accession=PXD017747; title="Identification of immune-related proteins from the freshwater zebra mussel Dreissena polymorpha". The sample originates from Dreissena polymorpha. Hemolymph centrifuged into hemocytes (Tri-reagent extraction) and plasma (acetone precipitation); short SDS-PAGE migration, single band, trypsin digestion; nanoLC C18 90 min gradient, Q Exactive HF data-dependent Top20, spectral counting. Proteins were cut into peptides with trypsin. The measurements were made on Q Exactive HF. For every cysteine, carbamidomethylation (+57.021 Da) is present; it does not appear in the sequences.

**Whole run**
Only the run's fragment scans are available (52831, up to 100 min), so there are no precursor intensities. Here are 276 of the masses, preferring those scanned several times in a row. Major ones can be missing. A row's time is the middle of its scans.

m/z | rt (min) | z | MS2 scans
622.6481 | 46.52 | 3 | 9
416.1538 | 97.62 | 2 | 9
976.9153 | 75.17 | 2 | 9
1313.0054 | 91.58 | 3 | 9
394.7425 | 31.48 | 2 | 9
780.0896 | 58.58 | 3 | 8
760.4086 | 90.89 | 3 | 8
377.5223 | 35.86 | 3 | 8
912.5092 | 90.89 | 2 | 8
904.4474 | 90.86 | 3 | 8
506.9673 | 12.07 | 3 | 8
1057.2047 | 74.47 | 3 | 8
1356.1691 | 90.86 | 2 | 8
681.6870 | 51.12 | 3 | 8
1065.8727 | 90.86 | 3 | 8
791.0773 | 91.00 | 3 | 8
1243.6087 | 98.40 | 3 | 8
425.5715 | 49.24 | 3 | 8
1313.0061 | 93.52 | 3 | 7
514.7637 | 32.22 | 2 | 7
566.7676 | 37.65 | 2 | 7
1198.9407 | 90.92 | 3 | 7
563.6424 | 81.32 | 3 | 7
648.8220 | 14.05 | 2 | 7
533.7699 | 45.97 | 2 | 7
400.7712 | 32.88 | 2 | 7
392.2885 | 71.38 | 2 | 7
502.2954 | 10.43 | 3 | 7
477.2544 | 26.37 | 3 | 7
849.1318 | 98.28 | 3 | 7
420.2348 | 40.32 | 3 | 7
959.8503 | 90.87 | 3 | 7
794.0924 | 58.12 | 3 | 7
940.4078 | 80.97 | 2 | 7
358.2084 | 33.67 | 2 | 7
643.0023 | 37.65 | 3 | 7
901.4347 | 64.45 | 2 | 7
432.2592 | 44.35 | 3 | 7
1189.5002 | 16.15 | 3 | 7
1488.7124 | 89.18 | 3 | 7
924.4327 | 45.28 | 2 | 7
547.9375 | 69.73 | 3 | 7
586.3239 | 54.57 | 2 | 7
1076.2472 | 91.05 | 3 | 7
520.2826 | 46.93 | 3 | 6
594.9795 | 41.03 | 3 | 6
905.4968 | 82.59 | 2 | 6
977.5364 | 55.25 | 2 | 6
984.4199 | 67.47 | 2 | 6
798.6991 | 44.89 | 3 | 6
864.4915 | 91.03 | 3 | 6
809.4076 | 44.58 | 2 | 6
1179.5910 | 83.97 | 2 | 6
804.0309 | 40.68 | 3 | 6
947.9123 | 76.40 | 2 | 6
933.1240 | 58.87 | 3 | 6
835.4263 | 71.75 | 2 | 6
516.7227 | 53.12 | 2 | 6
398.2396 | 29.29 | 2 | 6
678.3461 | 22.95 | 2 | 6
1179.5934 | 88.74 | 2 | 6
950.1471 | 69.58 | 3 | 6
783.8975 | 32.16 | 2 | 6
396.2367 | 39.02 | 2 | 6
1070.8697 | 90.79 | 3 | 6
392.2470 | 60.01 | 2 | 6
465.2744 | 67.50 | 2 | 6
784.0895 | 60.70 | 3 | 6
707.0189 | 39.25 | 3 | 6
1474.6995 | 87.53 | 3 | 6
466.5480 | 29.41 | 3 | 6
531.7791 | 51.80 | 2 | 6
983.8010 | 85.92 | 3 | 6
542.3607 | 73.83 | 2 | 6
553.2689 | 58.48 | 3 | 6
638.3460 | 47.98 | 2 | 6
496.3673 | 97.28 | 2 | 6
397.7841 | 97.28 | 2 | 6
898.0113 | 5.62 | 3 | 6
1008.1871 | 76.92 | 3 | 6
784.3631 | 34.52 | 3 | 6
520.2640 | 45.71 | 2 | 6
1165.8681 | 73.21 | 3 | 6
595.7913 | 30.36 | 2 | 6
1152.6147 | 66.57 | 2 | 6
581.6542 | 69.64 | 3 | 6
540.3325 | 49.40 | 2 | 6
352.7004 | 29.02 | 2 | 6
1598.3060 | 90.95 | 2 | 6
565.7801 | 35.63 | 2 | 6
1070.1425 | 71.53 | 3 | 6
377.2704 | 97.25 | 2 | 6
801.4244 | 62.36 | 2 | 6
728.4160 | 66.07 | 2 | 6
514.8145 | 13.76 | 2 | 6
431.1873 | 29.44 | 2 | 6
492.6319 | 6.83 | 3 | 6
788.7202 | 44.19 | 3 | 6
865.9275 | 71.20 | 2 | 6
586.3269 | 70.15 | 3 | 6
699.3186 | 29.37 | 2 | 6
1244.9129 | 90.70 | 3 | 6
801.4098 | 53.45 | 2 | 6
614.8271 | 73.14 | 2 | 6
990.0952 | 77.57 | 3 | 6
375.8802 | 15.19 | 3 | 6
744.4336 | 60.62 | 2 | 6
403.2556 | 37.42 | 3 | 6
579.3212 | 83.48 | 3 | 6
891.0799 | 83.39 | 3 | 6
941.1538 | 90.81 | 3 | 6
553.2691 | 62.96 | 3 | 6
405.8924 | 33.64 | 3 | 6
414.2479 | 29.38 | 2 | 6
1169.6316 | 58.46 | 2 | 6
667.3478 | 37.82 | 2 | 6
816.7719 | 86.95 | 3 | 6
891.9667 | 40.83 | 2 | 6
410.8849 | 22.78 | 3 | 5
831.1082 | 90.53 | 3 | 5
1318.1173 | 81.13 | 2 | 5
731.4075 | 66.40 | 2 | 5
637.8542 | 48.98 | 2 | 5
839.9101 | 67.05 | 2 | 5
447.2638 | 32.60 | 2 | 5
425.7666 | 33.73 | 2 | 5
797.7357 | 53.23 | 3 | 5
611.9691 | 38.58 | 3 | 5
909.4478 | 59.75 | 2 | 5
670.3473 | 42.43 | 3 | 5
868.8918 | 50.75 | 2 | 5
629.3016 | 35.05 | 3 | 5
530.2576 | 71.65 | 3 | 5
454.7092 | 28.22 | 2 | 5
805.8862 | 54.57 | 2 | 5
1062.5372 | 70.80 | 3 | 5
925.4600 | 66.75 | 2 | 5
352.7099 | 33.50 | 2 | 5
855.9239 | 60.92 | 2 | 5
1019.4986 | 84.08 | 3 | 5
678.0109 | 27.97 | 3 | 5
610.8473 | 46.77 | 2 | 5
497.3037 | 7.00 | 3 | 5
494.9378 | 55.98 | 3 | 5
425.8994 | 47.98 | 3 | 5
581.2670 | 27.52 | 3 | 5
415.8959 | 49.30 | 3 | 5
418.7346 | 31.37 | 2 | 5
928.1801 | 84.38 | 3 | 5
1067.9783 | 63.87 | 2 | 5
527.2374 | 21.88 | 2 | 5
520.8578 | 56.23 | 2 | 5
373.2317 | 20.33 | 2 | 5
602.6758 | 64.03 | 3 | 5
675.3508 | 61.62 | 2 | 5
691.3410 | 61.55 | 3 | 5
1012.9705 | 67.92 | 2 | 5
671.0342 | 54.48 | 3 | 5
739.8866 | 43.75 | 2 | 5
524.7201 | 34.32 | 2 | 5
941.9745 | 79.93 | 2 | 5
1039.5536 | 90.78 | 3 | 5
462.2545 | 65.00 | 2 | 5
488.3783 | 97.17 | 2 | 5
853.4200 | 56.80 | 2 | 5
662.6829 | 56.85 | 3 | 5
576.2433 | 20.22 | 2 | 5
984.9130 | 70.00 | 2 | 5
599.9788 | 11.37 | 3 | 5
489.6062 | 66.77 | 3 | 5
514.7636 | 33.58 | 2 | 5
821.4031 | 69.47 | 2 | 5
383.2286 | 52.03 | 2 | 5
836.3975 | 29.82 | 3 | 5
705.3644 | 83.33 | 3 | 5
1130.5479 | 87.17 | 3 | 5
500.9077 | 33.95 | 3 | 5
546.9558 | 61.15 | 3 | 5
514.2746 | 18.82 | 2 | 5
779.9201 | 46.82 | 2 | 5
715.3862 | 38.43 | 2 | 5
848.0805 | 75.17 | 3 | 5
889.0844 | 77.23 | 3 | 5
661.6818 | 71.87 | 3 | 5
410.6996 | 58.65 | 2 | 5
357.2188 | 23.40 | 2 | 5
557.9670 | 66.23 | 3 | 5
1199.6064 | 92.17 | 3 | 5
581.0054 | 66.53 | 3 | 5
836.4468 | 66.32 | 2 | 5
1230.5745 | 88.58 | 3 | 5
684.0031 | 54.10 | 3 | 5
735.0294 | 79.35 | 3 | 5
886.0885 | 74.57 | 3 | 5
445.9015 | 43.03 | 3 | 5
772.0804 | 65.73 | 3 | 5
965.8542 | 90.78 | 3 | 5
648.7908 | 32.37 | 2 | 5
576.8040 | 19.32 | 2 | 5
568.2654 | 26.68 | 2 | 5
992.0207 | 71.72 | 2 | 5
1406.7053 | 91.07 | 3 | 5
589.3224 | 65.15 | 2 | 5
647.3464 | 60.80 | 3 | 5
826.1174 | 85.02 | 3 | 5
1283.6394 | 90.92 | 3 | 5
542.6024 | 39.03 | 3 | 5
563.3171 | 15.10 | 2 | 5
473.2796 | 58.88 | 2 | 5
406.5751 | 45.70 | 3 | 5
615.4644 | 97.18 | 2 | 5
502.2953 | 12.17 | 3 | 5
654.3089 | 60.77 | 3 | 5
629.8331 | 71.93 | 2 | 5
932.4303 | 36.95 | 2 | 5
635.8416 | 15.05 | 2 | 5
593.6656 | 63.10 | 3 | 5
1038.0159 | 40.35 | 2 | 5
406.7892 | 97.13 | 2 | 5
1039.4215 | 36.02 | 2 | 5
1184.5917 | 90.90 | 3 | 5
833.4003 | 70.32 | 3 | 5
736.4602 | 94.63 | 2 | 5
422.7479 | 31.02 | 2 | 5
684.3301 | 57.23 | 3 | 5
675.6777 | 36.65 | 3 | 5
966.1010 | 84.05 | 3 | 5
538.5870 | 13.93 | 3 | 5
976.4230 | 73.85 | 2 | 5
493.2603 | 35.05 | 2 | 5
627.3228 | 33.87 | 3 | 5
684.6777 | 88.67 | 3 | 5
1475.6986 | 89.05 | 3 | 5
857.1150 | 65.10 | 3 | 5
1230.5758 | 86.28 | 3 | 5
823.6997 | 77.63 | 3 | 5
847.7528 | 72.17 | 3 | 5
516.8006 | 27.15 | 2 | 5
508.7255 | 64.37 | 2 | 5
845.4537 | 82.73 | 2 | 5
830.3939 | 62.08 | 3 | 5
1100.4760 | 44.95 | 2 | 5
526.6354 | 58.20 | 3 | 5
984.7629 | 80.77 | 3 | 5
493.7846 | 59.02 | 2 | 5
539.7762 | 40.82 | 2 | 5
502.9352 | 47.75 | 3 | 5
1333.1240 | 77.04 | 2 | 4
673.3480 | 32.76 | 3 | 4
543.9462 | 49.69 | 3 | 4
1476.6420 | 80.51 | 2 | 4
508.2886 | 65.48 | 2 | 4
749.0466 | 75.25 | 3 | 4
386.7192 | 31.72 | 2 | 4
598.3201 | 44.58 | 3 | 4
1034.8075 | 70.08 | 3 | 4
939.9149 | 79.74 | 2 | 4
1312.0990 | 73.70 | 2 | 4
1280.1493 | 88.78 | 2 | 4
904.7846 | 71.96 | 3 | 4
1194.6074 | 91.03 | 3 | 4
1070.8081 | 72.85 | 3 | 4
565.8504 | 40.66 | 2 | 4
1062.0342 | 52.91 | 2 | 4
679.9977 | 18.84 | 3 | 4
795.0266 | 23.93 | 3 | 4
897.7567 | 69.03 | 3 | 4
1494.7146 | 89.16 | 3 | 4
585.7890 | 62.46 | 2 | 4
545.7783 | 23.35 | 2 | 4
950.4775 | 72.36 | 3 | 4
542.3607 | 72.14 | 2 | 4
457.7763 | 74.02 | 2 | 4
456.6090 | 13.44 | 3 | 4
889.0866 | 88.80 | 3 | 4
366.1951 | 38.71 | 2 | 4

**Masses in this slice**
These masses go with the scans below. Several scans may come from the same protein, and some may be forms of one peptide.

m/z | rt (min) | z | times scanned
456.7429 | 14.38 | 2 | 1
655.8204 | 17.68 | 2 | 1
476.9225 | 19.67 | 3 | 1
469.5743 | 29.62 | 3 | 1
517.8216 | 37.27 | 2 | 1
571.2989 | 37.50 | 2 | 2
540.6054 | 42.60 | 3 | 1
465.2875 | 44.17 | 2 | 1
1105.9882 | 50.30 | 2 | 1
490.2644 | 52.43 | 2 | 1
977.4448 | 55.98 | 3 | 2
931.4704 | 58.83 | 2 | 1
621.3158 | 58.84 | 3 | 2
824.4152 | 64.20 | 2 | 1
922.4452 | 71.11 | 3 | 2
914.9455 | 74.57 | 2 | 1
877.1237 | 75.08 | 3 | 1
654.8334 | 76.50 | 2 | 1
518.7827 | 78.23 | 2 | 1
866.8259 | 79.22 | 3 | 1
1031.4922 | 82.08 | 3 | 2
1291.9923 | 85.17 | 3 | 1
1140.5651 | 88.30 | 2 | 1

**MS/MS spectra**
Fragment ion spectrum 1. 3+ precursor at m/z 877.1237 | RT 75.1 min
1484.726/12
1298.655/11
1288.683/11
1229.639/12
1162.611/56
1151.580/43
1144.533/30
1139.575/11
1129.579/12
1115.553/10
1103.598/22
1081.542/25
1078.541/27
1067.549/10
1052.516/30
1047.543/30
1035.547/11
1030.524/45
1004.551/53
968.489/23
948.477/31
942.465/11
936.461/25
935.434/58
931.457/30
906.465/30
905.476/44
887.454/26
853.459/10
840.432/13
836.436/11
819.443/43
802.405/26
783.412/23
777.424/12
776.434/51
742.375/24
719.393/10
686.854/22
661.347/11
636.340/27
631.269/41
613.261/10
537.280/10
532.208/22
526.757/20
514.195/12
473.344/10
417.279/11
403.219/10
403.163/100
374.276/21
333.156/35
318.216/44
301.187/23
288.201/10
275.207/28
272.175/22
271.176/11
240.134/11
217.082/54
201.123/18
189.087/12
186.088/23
Annotation: none made
Sequence: unassigned

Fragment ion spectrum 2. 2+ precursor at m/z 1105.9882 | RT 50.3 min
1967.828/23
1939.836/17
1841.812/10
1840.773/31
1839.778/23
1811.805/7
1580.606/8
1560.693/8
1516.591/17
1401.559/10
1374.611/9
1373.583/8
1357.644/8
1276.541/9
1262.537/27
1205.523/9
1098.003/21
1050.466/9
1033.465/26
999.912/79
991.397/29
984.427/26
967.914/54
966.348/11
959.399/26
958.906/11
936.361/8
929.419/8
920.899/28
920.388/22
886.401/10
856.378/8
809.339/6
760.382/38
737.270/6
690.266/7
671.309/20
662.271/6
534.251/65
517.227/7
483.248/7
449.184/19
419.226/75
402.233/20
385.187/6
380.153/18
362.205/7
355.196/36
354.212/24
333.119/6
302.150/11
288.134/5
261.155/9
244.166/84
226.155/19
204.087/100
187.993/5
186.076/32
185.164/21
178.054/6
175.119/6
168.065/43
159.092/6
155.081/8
Annotation: {"y(3)": 261.155, "y(4)": 362.205, "y(5)": 419.226, "y(6)": 534.251, "y(7)": 671.309, "y(9)": 886.401, "y(10)": 1033.465, "y(12)": 1205.523, "y(13)": 1262.537, "y(19)++": 999.912, "y(6)-NH3": 517.227, "y(14)-NH3": 1373.583, "y(19)-NH3++": 991.397, "a(2)": 185.164, "internal PGF": 302.150, "internal PGFM(ox)": 449.184, "internal PGFM(ox)CQ": 737.270}
Sequence: VIPGFM(ox)CQGGDFTNHN(deam)GTGGK
Est. probability: 0.90
Other possibilities: VIP(ox)GFMCQGGDFTNHN(deam)GTGGK (confidence 0.10)

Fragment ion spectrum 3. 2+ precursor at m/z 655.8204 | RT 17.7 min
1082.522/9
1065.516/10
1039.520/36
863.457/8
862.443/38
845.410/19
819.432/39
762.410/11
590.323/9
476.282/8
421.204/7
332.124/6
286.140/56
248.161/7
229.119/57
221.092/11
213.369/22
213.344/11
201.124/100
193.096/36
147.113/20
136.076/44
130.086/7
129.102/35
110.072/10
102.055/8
Annotation: {"y(1)": 147.113, "y(2)": 248.161, "y(4)": 476.282, "y(5)": 590.323, "y(8)": 862.443, "y(10)": 1082.522, "b(2)": 229.119, "b(3)": 286.140, "y(1)-H2O": 129.102, "y(1)-NH3": 130.086, "y(8)-NH3": 845.410, "a(2)": 201.124, "internal GY-CO": 193.096, "internal GY": 221.092, "imm E": 102.055, "imm Y": 136.076}
Sequence: VEGYGSQNGK(carb)TK
Est. probability: 0.85
Other possibilities: none found

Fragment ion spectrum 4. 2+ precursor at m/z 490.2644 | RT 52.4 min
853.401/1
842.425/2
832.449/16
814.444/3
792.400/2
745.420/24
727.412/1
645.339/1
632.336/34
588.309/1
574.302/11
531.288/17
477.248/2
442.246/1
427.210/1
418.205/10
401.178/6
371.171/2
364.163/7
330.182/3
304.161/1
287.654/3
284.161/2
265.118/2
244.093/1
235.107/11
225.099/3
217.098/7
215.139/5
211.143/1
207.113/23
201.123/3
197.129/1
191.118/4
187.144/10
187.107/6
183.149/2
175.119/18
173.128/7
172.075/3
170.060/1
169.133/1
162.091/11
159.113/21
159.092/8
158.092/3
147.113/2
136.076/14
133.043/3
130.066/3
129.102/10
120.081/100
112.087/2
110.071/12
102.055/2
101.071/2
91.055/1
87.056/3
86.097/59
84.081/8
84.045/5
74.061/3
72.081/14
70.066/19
Annotation: {"y(1)": 175.119, "y(2)": 304.161, "y(3)": 418.205, "y(4)": 531.288, "y(5)": 632.336, "y(6)": 745.420, "y(7)": 832.449, "b(2)": 235.107, "y(1)-NH3": 158.092, "y(3)-NH3": 401.178, "y(6)-H2O": 727.412, "y(7)-H2O": 814.444, "b(2)-H2O": 217.098, "b(3)-H2O": 330.182, "a(2)": 207.113, "internal SL-CO": 173.128, "internal LT-CO": 187.144, "internal LT-H2O": 197.129, "internal SL": 201.123, "internal LT": 215.139, "internal NE": 244.093, "imm T": 74.061, "imm E-H2O": 84.045, "imm L/I": 86.097, "imm N": 87.056, "imm E": 102.055, "imm R-NH3": 112.087, "imm F": 120.081}
Sequence: FSLTINER
Est. probability: 0.99
Other possibilities: none found

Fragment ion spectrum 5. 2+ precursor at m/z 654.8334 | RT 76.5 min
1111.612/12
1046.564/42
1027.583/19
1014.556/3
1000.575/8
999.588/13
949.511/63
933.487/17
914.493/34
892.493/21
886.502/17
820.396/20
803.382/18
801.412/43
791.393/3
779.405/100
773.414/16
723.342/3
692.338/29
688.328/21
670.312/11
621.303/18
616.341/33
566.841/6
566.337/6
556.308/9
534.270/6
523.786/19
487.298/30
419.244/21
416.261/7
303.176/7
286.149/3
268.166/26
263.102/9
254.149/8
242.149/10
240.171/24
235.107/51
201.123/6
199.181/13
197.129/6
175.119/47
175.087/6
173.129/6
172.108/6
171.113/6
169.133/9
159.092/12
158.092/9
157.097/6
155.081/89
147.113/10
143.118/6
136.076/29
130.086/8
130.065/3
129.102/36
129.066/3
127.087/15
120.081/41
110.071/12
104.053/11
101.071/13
Annotation: {"y(1)": 175.119, "y(2)": 303.176, "y(3)": 416.261, "y(4)": 487.298, "y(5)": 616.341, "y(6)": 779.405, "y(7)": 892.493, "y(8)": 949.511, "y(9)": 1046.564, "y(9)++": 523.786, "b(2)": 263.102, "y(1)-NH3": 158.092, "y(2)-NH3": 286.149, "a(2)": 235.107, "internal PG-CO": 127.087, "internal GI-CO": 143.118, "internal PG": 155.081, "internal GI": 171.113, "internal LQ": 242.149, "internal PGI": 268.166, "imm Q": 101.071, "imm F": 120.081, "imm Y": 136.076}
Sequence: DFPGIYEALQR
Est. probability: 0.99
Other possibilities: none found
Apparently also in the isolation window: RVEESSILLLQASDMLR, 3+, precursor 654.02. Ions: y(3) 419.244, y(4) 534.270, y(5) 621.303, b(6) 688.328, y(6) 692.338, b(7) 801.412, y(7) 820.396, b(8) 914.493, y(8) 933.487, b(9) 1027.583

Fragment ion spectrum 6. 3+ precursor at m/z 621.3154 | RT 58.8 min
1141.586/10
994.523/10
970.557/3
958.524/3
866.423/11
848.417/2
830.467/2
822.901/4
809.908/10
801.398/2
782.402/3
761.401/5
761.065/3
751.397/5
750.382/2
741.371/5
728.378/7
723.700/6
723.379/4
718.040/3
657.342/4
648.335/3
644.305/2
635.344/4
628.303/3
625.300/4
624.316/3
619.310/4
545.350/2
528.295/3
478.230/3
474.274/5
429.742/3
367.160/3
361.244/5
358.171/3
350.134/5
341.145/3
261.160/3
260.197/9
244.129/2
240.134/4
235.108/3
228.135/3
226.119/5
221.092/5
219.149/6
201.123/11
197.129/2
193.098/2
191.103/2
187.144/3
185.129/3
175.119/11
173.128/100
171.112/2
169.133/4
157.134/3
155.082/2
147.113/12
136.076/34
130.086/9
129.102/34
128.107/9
Annotation: {"y(1)": 147.113, "y(2)": 260.197, "y(3)": 361.244, "y(6)": 751.397, "y(7)": 866.423, "y(8)": 994.523, "y(9)": 1141.586, "y(10)++": 635.344, "y(12)++": 728.378, "y(13)++": 809.908, "b(2)": 244.129, "y(1)-H2O": 129.102, "y(1)-NH3": 130.086, "y(7)-H2O": 848.417, "y(13)-NH3++": 801.398, "b(2)-H2O": 226.119, "internal YGE": 350.134, "internal YGEK": 478.230, "imm Y": 136.076}
Sequence: (carb)-SIYGEKFKDENFTLK
Est. probability: 0.90
Other possibilities: none found

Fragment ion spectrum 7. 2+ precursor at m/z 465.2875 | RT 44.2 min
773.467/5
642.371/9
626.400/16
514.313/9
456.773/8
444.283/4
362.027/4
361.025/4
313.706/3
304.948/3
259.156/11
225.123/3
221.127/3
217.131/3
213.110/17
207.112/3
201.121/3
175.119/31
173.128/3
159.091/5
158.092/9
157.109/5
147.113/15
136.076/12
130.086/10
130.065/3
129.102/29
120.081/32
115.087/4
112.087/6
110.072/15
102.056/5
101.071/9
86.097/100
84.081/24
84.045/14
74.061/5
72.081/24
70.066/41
Annotation: {"y(1)": 175.119, "y(5)": 626.400, "y(5)++": 313.706, "y(6)": 773.467, "b(4)": 514.313, "b(5)": 642.371, "y(1)-H2O": 157.109, "y(1)-NH3": 158.092, "p-NH3++": 456.773, "imm P": 70.066, "imm Q-NH3": 84.045, "imm L/I": 86.097, "imm Q": 101.071, "imm R-NH3": 112.087, "imm F": 120.081}
Sequence: RFPLQLR
Est. probability: 0.85
Other possibilities: none found

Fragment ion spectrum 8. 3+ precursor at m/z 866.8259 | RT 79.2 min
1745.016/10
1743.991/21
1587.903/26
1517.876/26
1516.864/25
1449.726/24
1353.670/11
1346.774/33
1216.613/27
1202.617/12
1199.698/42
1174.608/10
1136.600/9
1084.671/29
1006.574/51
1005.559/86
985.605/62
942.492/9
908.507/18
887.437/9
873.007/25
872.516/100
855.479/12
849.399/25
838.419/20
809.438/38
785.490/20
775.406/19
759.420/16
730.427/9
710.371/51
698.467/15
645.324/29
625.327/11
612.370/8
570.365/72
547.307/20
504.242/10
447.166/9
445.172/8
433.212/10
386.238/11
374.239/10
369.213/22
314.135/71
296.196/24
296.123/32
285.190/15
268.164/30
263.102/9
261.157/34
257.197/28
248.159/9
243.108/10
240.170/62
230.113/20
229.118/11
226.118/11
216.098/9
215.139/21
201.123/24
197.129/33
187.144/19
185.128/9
Annotation: {"y(2)": 261.157, "y(3)": 374.239, "y(5)": 570.365, "y(6)": 698.467, "y(7)": 785.490, "y(8)": 872.516, "y(9)": 985.605, "y(10)": 1084.671, "y(11)": 1199.698, "y(12)": 1346.774, "y(13)++": 730.427, "y(14)": 1516.864, "y(15)": 1587.903, "y(17)": 1743.991, "b(2)": 285.190, "b(3)": 386.238, "b(7)": 855.479, "b(2)-NH3": 268.164, "b(3)-NH3": 369.213, "b(5)-NH3": 625.327, "b(18)-NH3++": 942.492, "a(2)": 257.197, "y(14) isotope": 1517.876}
Sequence: K(carb)LTQQNVGVAGLFDVLSSKPVLNK
Est. probability: 0.75
Other possibilities: (carb)-KLTQQNVGVAGLFDVLSSKPVLNK (confidence 0.15)

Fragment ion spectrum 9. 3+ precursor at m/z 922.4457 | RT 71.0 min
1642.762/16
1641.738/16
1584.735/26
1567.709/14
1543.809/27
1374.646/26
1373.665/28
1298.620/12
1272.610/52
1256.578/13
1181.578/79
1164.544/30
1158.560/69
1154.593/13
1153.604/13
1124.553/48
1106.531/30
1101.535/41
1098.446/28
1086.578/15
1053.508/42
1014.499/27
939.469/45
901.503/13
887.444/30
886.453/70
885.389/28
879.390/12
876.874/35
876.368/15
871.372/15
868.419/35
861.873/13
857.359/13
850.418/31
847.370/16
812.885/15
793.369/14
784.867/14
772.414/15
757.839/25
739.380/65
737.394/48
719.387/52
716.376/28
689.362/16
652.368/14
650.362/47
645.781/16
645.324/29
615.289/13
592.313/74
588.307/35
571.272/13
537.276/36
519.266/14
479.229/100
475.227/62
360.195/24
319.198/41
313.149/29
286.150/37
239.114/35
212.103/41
Annotation: {"y(3)": 319.198, "y(4)": 479.229, "y(5)": 592.313, "y(6)": 739.380, "y(7)": 886.453, "y(8)": 1014.499, "y(9)": 1101.535, "y(10)": 1158.560, "y(11)": 1272.610, "y(12)": 1373.665, "y(14)": 1584.735, "y(15)": 1641.738, "b(2)": 239.114, "b(6)": 537.276, "b(7)": 650.362, "b(8)": 737.394, "b(9)": 868.419, "b(10)": 939.469, "b(11)": 1053.508, "b(12)": 1124.553, "b(13)": 1181.578, "y(10)-NH3++": 571.272, "y(14)-NH3": 1567.709, "y(15)-NH3++": 812.885, "b(6)-H2O": 519.266, "b(8)-H2O": 719.387, "b(8)-H2O++": 360.195, "b(9)-H2O": 850.418, "b(12)-H2O": 1106.531, "b(13)-NH3": 1164.544, "b(15)-H2O": 1374.646, "internal PN": 212.103, "internal PNT": 313.149}
Sequence: HTGAGILSMANAGPNTNGSQFFLCTAK
Est. probability: 0.99
Other possibilities: none found

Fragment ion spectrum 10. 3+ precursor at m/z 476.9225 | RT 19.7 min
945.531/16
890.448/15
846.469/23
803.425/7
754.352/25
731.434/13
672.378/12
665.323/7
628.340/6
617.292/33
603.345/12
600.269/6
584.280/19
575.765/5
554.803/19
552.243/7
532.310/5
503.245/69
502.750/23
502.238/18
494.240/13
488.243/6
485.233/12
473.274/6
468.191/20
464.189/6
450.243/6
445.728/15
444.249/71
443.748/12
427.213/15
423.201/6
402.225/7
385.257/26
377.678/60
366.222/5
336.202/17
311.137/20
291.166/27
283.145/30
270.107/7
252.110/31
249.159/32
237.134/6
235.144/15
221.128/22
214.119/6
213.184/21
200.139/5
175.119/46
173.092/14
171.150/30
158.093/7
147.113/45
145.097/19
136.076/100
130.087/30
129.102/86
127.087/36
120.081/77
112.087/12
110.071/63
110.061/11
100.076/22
Annotation: {"y(1)": 147.113, "y(4)": 532.310, "y(5)": 603.345, "y(6)": 731.434, "y(6)++": 366.222, "y(7)": 846.469, "y(8)": 945.531, "y(8)++": 473.274, "y(9)++": 554.803, "y(10)++": 628.340, "b(2)": 173.092, "y(1)-H2O": 129.102, "y(1)-NH3": 130.087, "a(2)": 145.097, "imm F": 120.081, "imm Y": 136.076}
Sequence: ATFYVDKAKQEK at M+1
Est. probability: 0.99
Other possibilities: none found

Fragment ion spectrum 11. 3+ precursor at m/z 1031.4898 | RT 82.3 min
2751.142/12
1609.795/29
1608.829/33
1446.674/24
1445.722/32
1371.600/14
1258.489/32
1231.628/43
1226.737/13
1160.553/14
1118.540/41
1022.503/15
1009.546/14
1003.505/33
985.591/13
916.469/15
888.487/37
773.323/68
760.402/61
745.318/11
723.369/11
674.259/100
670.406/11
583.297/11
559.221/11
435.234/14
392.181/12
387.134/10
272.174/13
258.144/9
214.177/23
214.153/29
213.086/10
Annotation: {"y(3)": 435.234, "y(6)": 760.402, "y(7)": 888.487, "y(8)": 1003.505, "y(9)": 1118.540, "y(10)": 1231.628, "y(12)": 1445.722, "y(12)++": 723.369, "y(20)++": 1160.553, "b(4)": 559.221, "b(5)": 674.259, "b(6)": 773.323, "b(11)": 1258.489, "b(12)": 1371.600, "internal PD": 213.086, "internal LYD": 392.181}
Sequence: (pyro)-QYFHDVPDGDTILYDVIDDKPEVPYR
Est. probability: 0.90
Other possibilities: none found

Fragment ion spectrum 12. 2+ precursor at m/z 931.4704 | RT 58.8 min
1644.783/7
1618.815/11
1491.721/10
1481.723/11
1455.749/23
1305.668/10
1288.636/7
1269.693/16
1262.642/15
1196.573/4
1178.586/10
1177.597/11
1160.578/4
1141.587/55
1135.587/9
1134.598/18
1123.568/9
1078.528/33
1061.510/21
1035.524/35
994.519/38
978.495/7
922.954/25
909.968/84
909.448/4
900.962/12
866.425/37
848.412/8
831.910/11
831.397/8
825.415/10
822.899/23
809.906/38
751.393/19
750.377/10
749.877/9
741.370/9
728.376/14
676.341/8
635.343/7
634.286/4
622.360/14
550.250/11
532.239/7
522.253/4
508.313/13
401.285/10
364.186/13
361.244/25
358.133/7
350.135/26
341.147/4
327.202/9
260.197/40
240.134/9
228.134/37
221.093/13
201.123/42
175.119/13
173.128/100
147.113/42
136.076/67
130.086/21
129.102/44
Annotation: none made
Sequence: no peptide assigned

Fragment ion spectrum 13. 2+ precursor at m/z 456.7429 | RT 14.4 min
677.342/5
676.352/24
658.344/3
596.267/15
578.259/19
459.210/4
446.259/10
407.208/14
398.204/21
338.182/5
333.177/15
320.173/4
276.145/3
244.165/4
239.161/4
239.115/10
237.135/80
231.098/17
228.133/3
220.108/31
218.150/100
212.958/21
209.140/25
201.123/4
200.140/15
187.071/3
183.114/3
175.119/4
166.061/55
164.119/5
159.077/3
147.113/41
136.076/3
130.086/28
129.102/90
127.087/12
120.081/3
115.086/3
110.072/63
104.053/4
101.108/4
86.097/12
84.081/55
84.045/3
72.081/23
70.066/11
Annotation: {"y(1)": 147.113, "y(2)": 218.150, "y(3)": 333.177, "y(4)": 446.259, "y(6)": 676.352, "y(7)++": 407.208, "b(2)": 237.135, "b(3)": 338.182, "y(1)-H2O": 129.102, "y(1)-NH3": 130.086, "y(2)-H2O": 200.140, "y(2)-NH3": 201.123, "y(6)-H2O": 658.344, "y(7)-H2O++": 398.204, "b(3)-H2O": 320.173, "a(2)": 209.140, "internal DA-CO": 159.077, "internal DA": 187.071, "internal TE": 231.098, "internal HT": 239.115, "internal TELD": 459.210, "imm V": 72.081, "imm E-H2O": 84.045, "imm K-NH3": 84.081, "imm L/I": 86.097, "imm K": 101.108, "imm H": 110.072}
Sequence: VHTELDAK
Est. probability: 0.99
Other possibilities: none found

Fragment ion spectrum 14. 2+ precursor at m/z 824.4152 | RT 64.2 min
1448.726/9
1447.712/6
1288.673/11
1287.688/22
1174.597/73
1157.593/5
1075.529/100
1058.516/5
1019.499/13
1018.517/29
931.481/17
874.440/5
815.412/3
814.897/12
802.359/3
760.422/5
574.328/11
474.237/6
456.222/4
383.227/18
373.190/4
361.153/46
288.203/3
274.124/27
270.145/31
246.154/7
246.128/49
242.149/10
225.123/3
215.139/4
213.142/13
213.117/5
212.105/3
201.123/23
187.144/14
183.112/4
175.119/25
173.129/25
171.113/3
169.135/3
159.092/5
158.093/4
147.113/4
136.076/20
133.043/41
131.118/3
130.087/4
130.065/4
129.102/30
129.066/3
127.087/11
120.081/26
Annotation: {"y(1)": 175.119, "y(2)": 246.154, "y(6)": 574.328, "y(7)": 760.422, "y(8)": 874.440, "y(9)": 931.481, "y(10)": 1018.517, "y(11)": 1075.529, "y(12)": 1174.597, "y(13)": 1287.688, "y(14)": 1447.712, "b(2)": 201.123, "b(3)": 361.153, "b(4)": 474.237, "y(1)-NH3": 158.093, "y(11)-NH3": 1058.516, "y(12)-NH3": 1157.593, "b(2)-H2O": 183.112, "b(4)-H2O": 456.222, "a(2)": 173.129, "p-H2O++": 815.412, "internal CI-CO": 246.128, "internal CI": 274.124, "internal VCI": 373.190, "imm C(cam)": 133.043, "imm W": 159.092, "y(14) isotope": 1448.726}
Sequence: TVCIVGSGNWGSAIAR
Est. probability: 0.99
Other possibilities: none found

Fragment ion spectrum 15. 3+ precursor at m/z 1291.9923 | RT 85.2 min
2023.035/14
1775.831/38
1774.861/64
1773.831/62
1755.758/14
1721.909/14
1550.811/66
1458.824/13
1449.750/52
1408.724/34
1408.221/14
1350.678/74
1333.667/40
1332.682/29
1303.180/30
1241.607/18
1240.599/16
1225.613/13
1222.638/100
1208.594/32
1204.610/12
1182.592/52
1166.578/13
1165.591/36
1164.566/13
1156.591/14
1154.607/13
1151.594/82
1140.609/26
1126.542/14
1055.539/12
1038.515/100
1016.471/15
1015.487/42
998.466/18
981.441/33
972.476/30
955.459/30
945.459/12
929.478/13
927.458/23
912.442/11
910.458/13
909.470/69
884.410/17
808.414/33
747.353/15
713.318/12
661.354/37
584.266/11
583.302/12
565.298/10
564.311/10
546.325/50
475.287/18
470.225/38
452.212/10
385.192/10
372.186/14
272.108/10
Annotation: none made
Sequence: unassigned

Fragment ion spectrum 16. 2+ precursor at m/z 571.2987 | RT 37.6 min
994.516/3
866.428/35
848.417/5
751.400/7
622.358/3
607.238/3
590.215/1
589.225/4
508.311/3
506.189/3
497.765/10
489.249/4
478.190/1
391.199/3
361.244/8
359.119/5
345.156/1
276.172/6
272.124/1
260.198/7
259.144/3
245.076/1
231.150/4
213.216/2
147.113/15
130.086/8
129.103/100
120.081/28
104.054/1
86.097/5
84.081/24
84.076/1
Compared with scan 6, this peptide measures about 720.34 Da lighter. Shared peaks include that scan's y(1), y(2), y(3), y(6), y(7) and y(8).
Annotation: {"y(1)": 147.113, "y(2)": 260.198, "y(3)": 361.244, "y(4)": 508.311, "y(5)": 622.358, "y(6)": 751.400, "y(7)": 866.428, "y(8)": 994.516, "y(8)++": 497.765, "b(2)": 276.172, "b(3)": 391.199, "y(1)-H2O": 129.103, "y(1)-NH3": 130.086, "y(7)-H2O": 848.417, "b(2)-NH3": 259.144, "internal DE": 245.076, "internal DEN": 359.119, "internal DENF": 506.189, "imm K-NH3": 84.081, "imm L/I": 86.097, "imm F": 120.081}
Sequence: FKDENFTLK
Est. probability: 0.99
Other possibilities: none found

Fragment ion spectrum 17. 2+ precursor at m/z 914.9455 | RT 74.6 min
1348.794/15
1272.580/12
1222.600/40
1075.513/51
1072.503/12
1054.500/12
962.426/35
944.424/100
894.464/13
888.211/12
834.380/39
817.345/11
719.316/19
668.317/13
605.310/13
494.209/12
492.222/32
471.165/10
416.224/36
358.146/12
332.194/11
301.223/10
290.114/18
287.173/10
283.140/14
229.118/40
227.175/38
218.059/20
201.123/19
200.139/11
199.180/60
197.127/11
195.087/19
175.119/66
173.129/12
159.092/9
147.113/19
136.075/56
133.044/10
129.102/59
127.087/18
Annotation: {"y(1)": 147.113, "y(3)": 332.194, "y(4)": 492.222, "y(5)": 605.310, "y(7)": 834.380, "y(8)": 962.426, "y(9)": 1075.513, "y(10)": 1222.600, "b(2)": 227.175, "y(1)-H2O": 129.102, "y(2)-H2O": 200.139, "y(2)-NH3": 201.123, "y(7)-NH3": 817.345, "y(8)-H2O": 944.424, "a(2)": 199.180, "internal GC": 218.059, "internal DL": 229.118, "internal LGCY": 494.209, "imm C(cam)": 133.044, "imm Y": 136.075}
Sequence: LLGCYFLQNDLCNAK
Est. probability: 0.90
Other possibilities: none found

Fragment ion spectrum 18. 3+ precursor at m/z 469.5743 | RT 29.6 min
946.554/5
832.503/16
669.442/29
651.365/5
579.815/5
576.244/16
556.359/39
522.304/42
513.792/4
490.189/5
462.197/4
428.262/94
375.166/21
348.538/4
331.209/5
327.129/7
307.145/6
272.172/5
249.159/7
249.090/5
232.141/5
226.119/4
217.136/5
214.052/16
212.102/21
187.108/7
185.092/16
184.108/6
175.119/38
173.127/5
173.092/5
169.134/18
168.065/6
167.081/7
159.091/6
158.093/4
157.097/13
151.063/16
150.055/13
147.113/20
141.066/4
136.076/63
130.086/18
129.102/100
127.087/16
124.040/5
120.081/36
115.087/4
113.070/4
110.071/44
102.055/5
Annotation: {"y(1)": 175.119, "y(2)": 232.141, "y(3)": 331.209, "y(4)": 428.262, "y(5)": 556.359, "y(6)": 669.442, "y(7)": 832.503, "y(8)": 946.554, "y(9)++": 522.304, "y(9)+++": 348.538, "y(10)++": 579.815, "b(2)": 249.090, "y(1)-NH3": 158.093, "y(9)-NH3++": 513.792, "b(2)-CH4SO": 185.092, "internal VG-CO": 129.102, "internal VG": 157.097, "internal PN-CO": 184.108, "internal PN": 212.102, "internal DPN": 327.129, "internal PNY": 375.166, "imm Y": 136.076}
Sequence: TM(ox)DPNYIKPVGR
Est. probability: 0.99
Other possibilities: none found

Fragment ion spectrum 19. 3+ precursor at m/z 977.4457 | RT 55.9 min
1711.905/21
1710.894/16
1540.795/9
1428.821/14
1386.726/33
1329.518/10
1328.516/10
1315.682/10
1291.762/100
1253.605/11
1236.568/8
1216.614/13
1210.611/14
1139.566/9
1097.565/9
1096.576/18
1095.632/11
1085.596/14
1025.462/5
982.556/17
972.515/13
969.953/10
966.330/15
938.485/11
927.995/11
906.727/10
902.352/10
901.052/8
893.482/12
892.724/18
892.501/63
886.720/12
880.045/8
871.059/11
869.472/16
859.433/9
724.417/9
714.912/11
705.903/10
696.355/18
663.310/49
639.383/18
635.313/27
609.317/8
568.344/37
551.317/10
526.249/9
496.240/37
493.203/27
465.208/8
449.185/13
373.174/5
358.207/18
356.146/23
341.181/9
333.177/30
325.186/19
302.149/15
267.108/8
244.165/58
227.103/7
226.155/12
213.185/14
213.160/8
Annotation: none made
Sequence: unknown

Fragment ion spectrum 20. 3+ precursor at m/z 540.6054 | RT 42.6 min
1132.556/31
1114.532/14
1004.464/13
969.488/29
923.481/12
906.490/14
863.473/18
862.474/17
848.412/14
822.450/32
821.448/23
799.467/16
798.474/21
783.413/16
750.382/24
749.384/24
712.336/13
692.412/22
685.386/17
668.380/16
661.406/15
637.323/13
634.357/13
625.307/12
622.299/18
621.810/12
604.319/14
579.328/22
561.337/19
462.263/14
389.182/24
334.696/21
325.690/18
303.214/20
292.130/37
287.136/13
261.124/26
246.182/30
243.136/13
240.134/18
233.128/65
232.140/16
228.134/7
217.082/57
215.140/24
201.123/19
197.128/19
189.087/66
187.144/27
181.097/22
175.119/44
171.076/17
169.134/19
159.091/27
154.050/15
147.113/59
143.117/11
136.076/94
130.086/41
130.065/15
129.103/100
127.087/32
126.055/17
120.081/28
Annotation: {"y(1)": 147.113, "y(5)": 668.380, "y(5)++": 334.696, "y(6)": 783.413, "y(7)": 969.488, "y(8)": 1132.556, "y(10)++": 712.336, "b(2)": 197.128, "y(1)-H2O": 129.103, "y(1)-NH3": 130.086, "y(5)-H2O++": 325.690, "y(8)-H2O": 1114.532, "y(9)-H2O++": 621.810, "y(9)-NH3++": 622.299, "a(2)": 169.134, "internal PYQ": 389.182, "imm Y": 136.076, "imm W": 159.091}
Sequence: VPYQYWDDRLHK
Est. probability: 0.99
Other possibilities: none found

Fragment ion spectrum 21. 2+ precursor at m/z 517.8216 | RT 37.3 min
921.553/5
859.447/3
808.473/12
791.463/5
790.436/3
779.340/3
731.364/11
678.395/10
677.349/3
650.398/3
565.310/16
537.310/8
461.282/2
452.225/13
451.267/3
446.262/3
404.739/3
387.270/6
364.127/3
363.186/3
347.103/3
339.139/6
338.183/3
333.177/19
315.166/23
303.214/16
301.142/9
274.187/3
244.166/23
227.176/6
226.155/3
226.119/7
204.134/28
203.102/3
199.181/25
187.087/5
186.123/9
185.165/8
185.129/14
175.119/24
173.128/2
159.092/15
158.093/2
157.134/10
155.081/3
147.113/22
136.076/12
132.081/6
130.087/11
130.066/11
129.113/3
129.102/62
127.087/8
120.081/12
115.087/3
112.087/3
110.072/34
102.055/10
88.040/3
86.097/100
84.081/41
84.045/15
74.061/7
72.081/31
Annotation: {"y(1)": 147.113, "y(2)": 244.166, "y(7)": 808.473, "y(7)++": 404.739, "y(8)": 921.553, "y(8)++": 461.282, "b(2)": 227.176, "b(5)": 565.310, "b(6)": 678.395, "y(1)-H2O": 129.102, "y(1)-NH3": 130.087, "y(2)-H2O": 226.155, "a(2)": 199.181, "a(6)": 650.398, "internal LNS": 315.166, "internal SHL": 338.183, "internal NSH": 339.139, "internal SHLL": 451.267, "internal LNSH": 452.225, "imm K-NH3": 84.081, "imm L/I": 86.097, "imm H": 110.072}
Sequence: ILNSHLLPK
Est. probability: 0.95
Other possibilities: none found

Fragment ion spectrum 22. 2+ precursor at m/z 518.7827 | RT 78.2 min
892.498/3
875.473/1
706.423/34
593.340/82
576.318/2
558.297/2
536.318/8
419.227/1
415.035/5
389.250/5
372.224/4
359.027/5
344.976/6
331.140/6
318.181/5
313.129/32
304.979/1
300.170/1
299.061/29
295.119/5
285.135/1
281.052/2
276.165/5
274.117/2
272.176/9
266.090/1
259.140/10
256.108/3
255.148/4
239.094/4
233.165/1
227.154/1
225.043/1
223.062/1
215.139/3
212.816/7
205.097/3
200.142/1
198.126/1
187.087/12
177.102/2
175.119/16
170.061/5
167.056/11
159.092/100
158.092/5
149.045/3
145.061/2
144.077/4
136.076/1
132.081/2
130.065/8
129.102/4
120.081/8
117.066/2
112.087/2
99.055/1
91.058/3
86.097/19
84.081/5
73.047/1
Annotation: {"y(1)": 175.119, "y(2)": 276.165, "y(3)": 389.250, "y(4)": 536.318, "y(5)": 593.340, "y(6)": 706.423, "y(7)": 892.498, "b(2)": 145.061, "b(3)": 331.140, "y(1)-NH3": 158.092, "y(2)-NH3": 259.140, "y(3)-NH3": 372.224, "y(5)-NH3": 576.318, "y(7)-NH3": 875.473, "b(3)-H2O": 313.129, "a(2)": 117.066, "internal GF-CO": 177.102, "internal GF": 205.097, "internal LT": 215.139, "internal SW-H2O": 256.108, "internal WL-CO": 272.176, "internal SW": 274.117, "internal WL": 300.170, "internal LGF": 318.181, "internal GFLT": 419.227, "imm L/I": 86.097, "imm R-NH3": 112.087, "imm F": 120.081, "imm W": 159.092}
Sequence: GSWLGFLTR
Est. probability: 0.99
Other possibilities: none found

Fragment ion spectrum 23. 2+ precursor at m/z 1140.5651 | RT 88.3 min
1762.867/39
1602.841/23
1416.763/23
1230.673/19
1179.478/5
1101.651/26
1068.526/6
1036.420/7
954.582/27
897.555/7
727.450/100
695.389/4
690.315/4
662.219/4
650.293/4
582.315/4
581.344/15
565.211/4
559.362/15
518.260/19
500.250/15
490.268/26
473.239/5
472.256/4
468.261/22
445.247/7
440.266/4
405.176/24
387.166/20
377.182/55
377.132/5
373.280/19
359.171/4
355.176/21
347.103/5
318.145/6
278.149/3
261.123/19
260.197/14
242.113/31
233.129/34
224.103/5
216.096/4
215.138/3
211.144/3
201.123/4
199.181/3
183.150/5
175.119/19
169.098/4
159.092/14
Annotation: {"y(2)": 260.197, "y(3)": 373.280, "y(4)": 559.362, "y(6)": 727.450, "y(8)": 897.555, "y(9)": 954.582, "y(10)": 1101.651, "y(11)": 1230.673, "y(12)": 1416.763, "y(14)": 1602.841, "y(15)": 1762.867, "y(18)++": 1068.526, "b(3)": 242.113, "b(4)": 405.176, "b(5)": 518.260, "b(10)": 1179.478, "b(3)-H2O": 224.103, "b(4)-H2O": 387.166, "b(5)-H2O": 500.250, "a(4)": 377.182, "a(5)": 490.268, "internal PA": 169.098, "internal LP-CO": 183.150, "internal LP": 211.144, "internal PY-CO": 233.129, "internal PY": 261.123, "internal GPY": 318.145, "internal CGE": 347.103, "internal PAW": 355.176, "internal LPAW": 468.261, "internal PAWLL": 581.344, "imm W": 159.092}
Sequence: SGPYICGEWEFGGLPAWLLK
Est. probability: 0.99
Other possibilities: none found

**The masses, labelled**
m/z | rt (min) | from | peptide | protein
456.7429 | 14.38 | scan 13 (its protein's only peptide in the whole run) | VHTELDAK | Complement component 1 Q subcomponent-binding protein, mitochondrial (A0A9D4MZ78) (rests on one peptide)
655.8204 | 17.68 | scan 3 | VEGYGSQNGK(carb)TK | Peptidyl-prolyl cis-trans isomerase (A0A9D4RLG6)
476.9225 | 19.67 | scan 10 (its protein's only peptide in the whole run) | ATFYVDKAKQEK at M+1 | Prohibitin (A0A9D4H2W6) (rests on one peptide)
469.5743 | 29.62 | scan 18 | TM(ox)DPNYIKPVGR | Beta-galactosidase (A0A9D4KPL6)
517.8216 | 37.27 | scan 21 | ILNSHLLPK | Sulfotransferase domain-containing protein (A0A9D4M3L8)
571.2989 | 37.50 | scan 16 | FKDENFTLK | Peptidyl-prolyl cis-trans isomerase (A0A9D4RLG6)
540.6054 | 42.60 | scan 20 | VPYQYWDDRLHK | Beta-galactosidase (A0A9D4KPL6)
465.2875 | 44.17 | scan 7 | RFPLQLR | Uncharacterized protein (A0A9D4HF87)
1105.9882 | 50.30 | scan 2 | VIPGFM(ox)CQGGDFTNHN(deam)GTGGK (site uncertain) | Peptidyl-prolyl cis-trans isomerase (A0A9D4RLG6)
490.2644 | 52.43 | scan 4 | FSLTINER | Acid ceramidase (A0A9D4K9A5)
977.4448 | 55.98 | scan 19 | unassigned | -
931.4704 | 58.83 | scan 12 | unassigned | -
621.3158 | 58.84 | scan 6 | (carb)-SIYGEKFKDENFTLK | Peptidyl-prolyl cis-trans isomerase (A0A9D4RLG6)
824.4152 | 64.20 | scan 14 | TVCIVGSGNWGSAIAR | Glycerol-3-phosphate dehydrogenase [NAD(+)] (A0A9D3YR99)
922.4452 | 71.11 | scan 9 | HTGAGILSMANAGPNTNGSQFFLCTAK | Peptidyl-prolyl cis-trans isomerase (A0A9D4RLG6)
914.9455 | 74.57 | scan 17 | LLGCYFLQNDLCNAK | CSN8/PSMD8/EIF3K domain-containing protein (A0A9D4DRG1)
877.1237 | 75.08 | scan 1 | unassigned | -
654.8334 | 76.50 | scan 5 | DFPGIYEALQR | CSN8/PSMD8/EIF3K domain-containing protein (A0A9D4DRG1)
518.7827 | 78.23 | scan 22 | GSWLGFLTR | Acid ceramidase (A0A9D4K9A5)
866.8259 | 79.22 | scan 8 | K(carb)LTQQNVGVAGLFDVLSSKPVLNK (site uncertain) | Acid ceramidase (A0A9D4K9A5)
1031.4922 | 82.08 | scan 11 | (pyro)-QYFHDVPDGDTILYDVIDDKPEVPYR | Sulfotransferase domain-containing protein (A0A9D4M3L8)
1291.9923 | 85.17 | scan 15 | unassigned | -
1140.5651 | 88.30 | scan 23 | SGPYICGEWEFGGLPAWLLK | Beta-galactosidase (A0A9D4KPL6)

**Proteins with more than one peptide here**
- Scans 2, 3, 6, 9 and 16: 5 peptides of Peptidyl-prolyl cis-trans isomerase (DPMN_034982, A0A9D4RLG6). These scans cover residues 56-118 and 142-153 of its 164 residues.
- Scans 4, 8 and 22: 3 peptides of Acid ceramidase (DPMN_108681, A0A9D4K9A5). These scans cover residues 227-234, 253-261 and 350-373 of its 402 residues.
- Scans 5 and 17: 2 peptides of CSN8/PSMD8/EIF3K domain-containing protein (DPMN_188832, A0A9D4DRG1). These scans cover residues 36-50 and 81-91 of its 188 residues.
- Scans 11 and 21: 2 peptides of Sulfotransferase domain-containing protein (DPMN_031706, A0A9D4M3L8). These scans cover residues 4-29 and 111-119 of its 332 residues.
- Scans 18, 20 and 23: 3 peptides of Beta-galactosidase (DPMN_117301, A0A9D4KPL6). These scans cover residues 59-70, 121-140 and 148-159 of its 665 residues.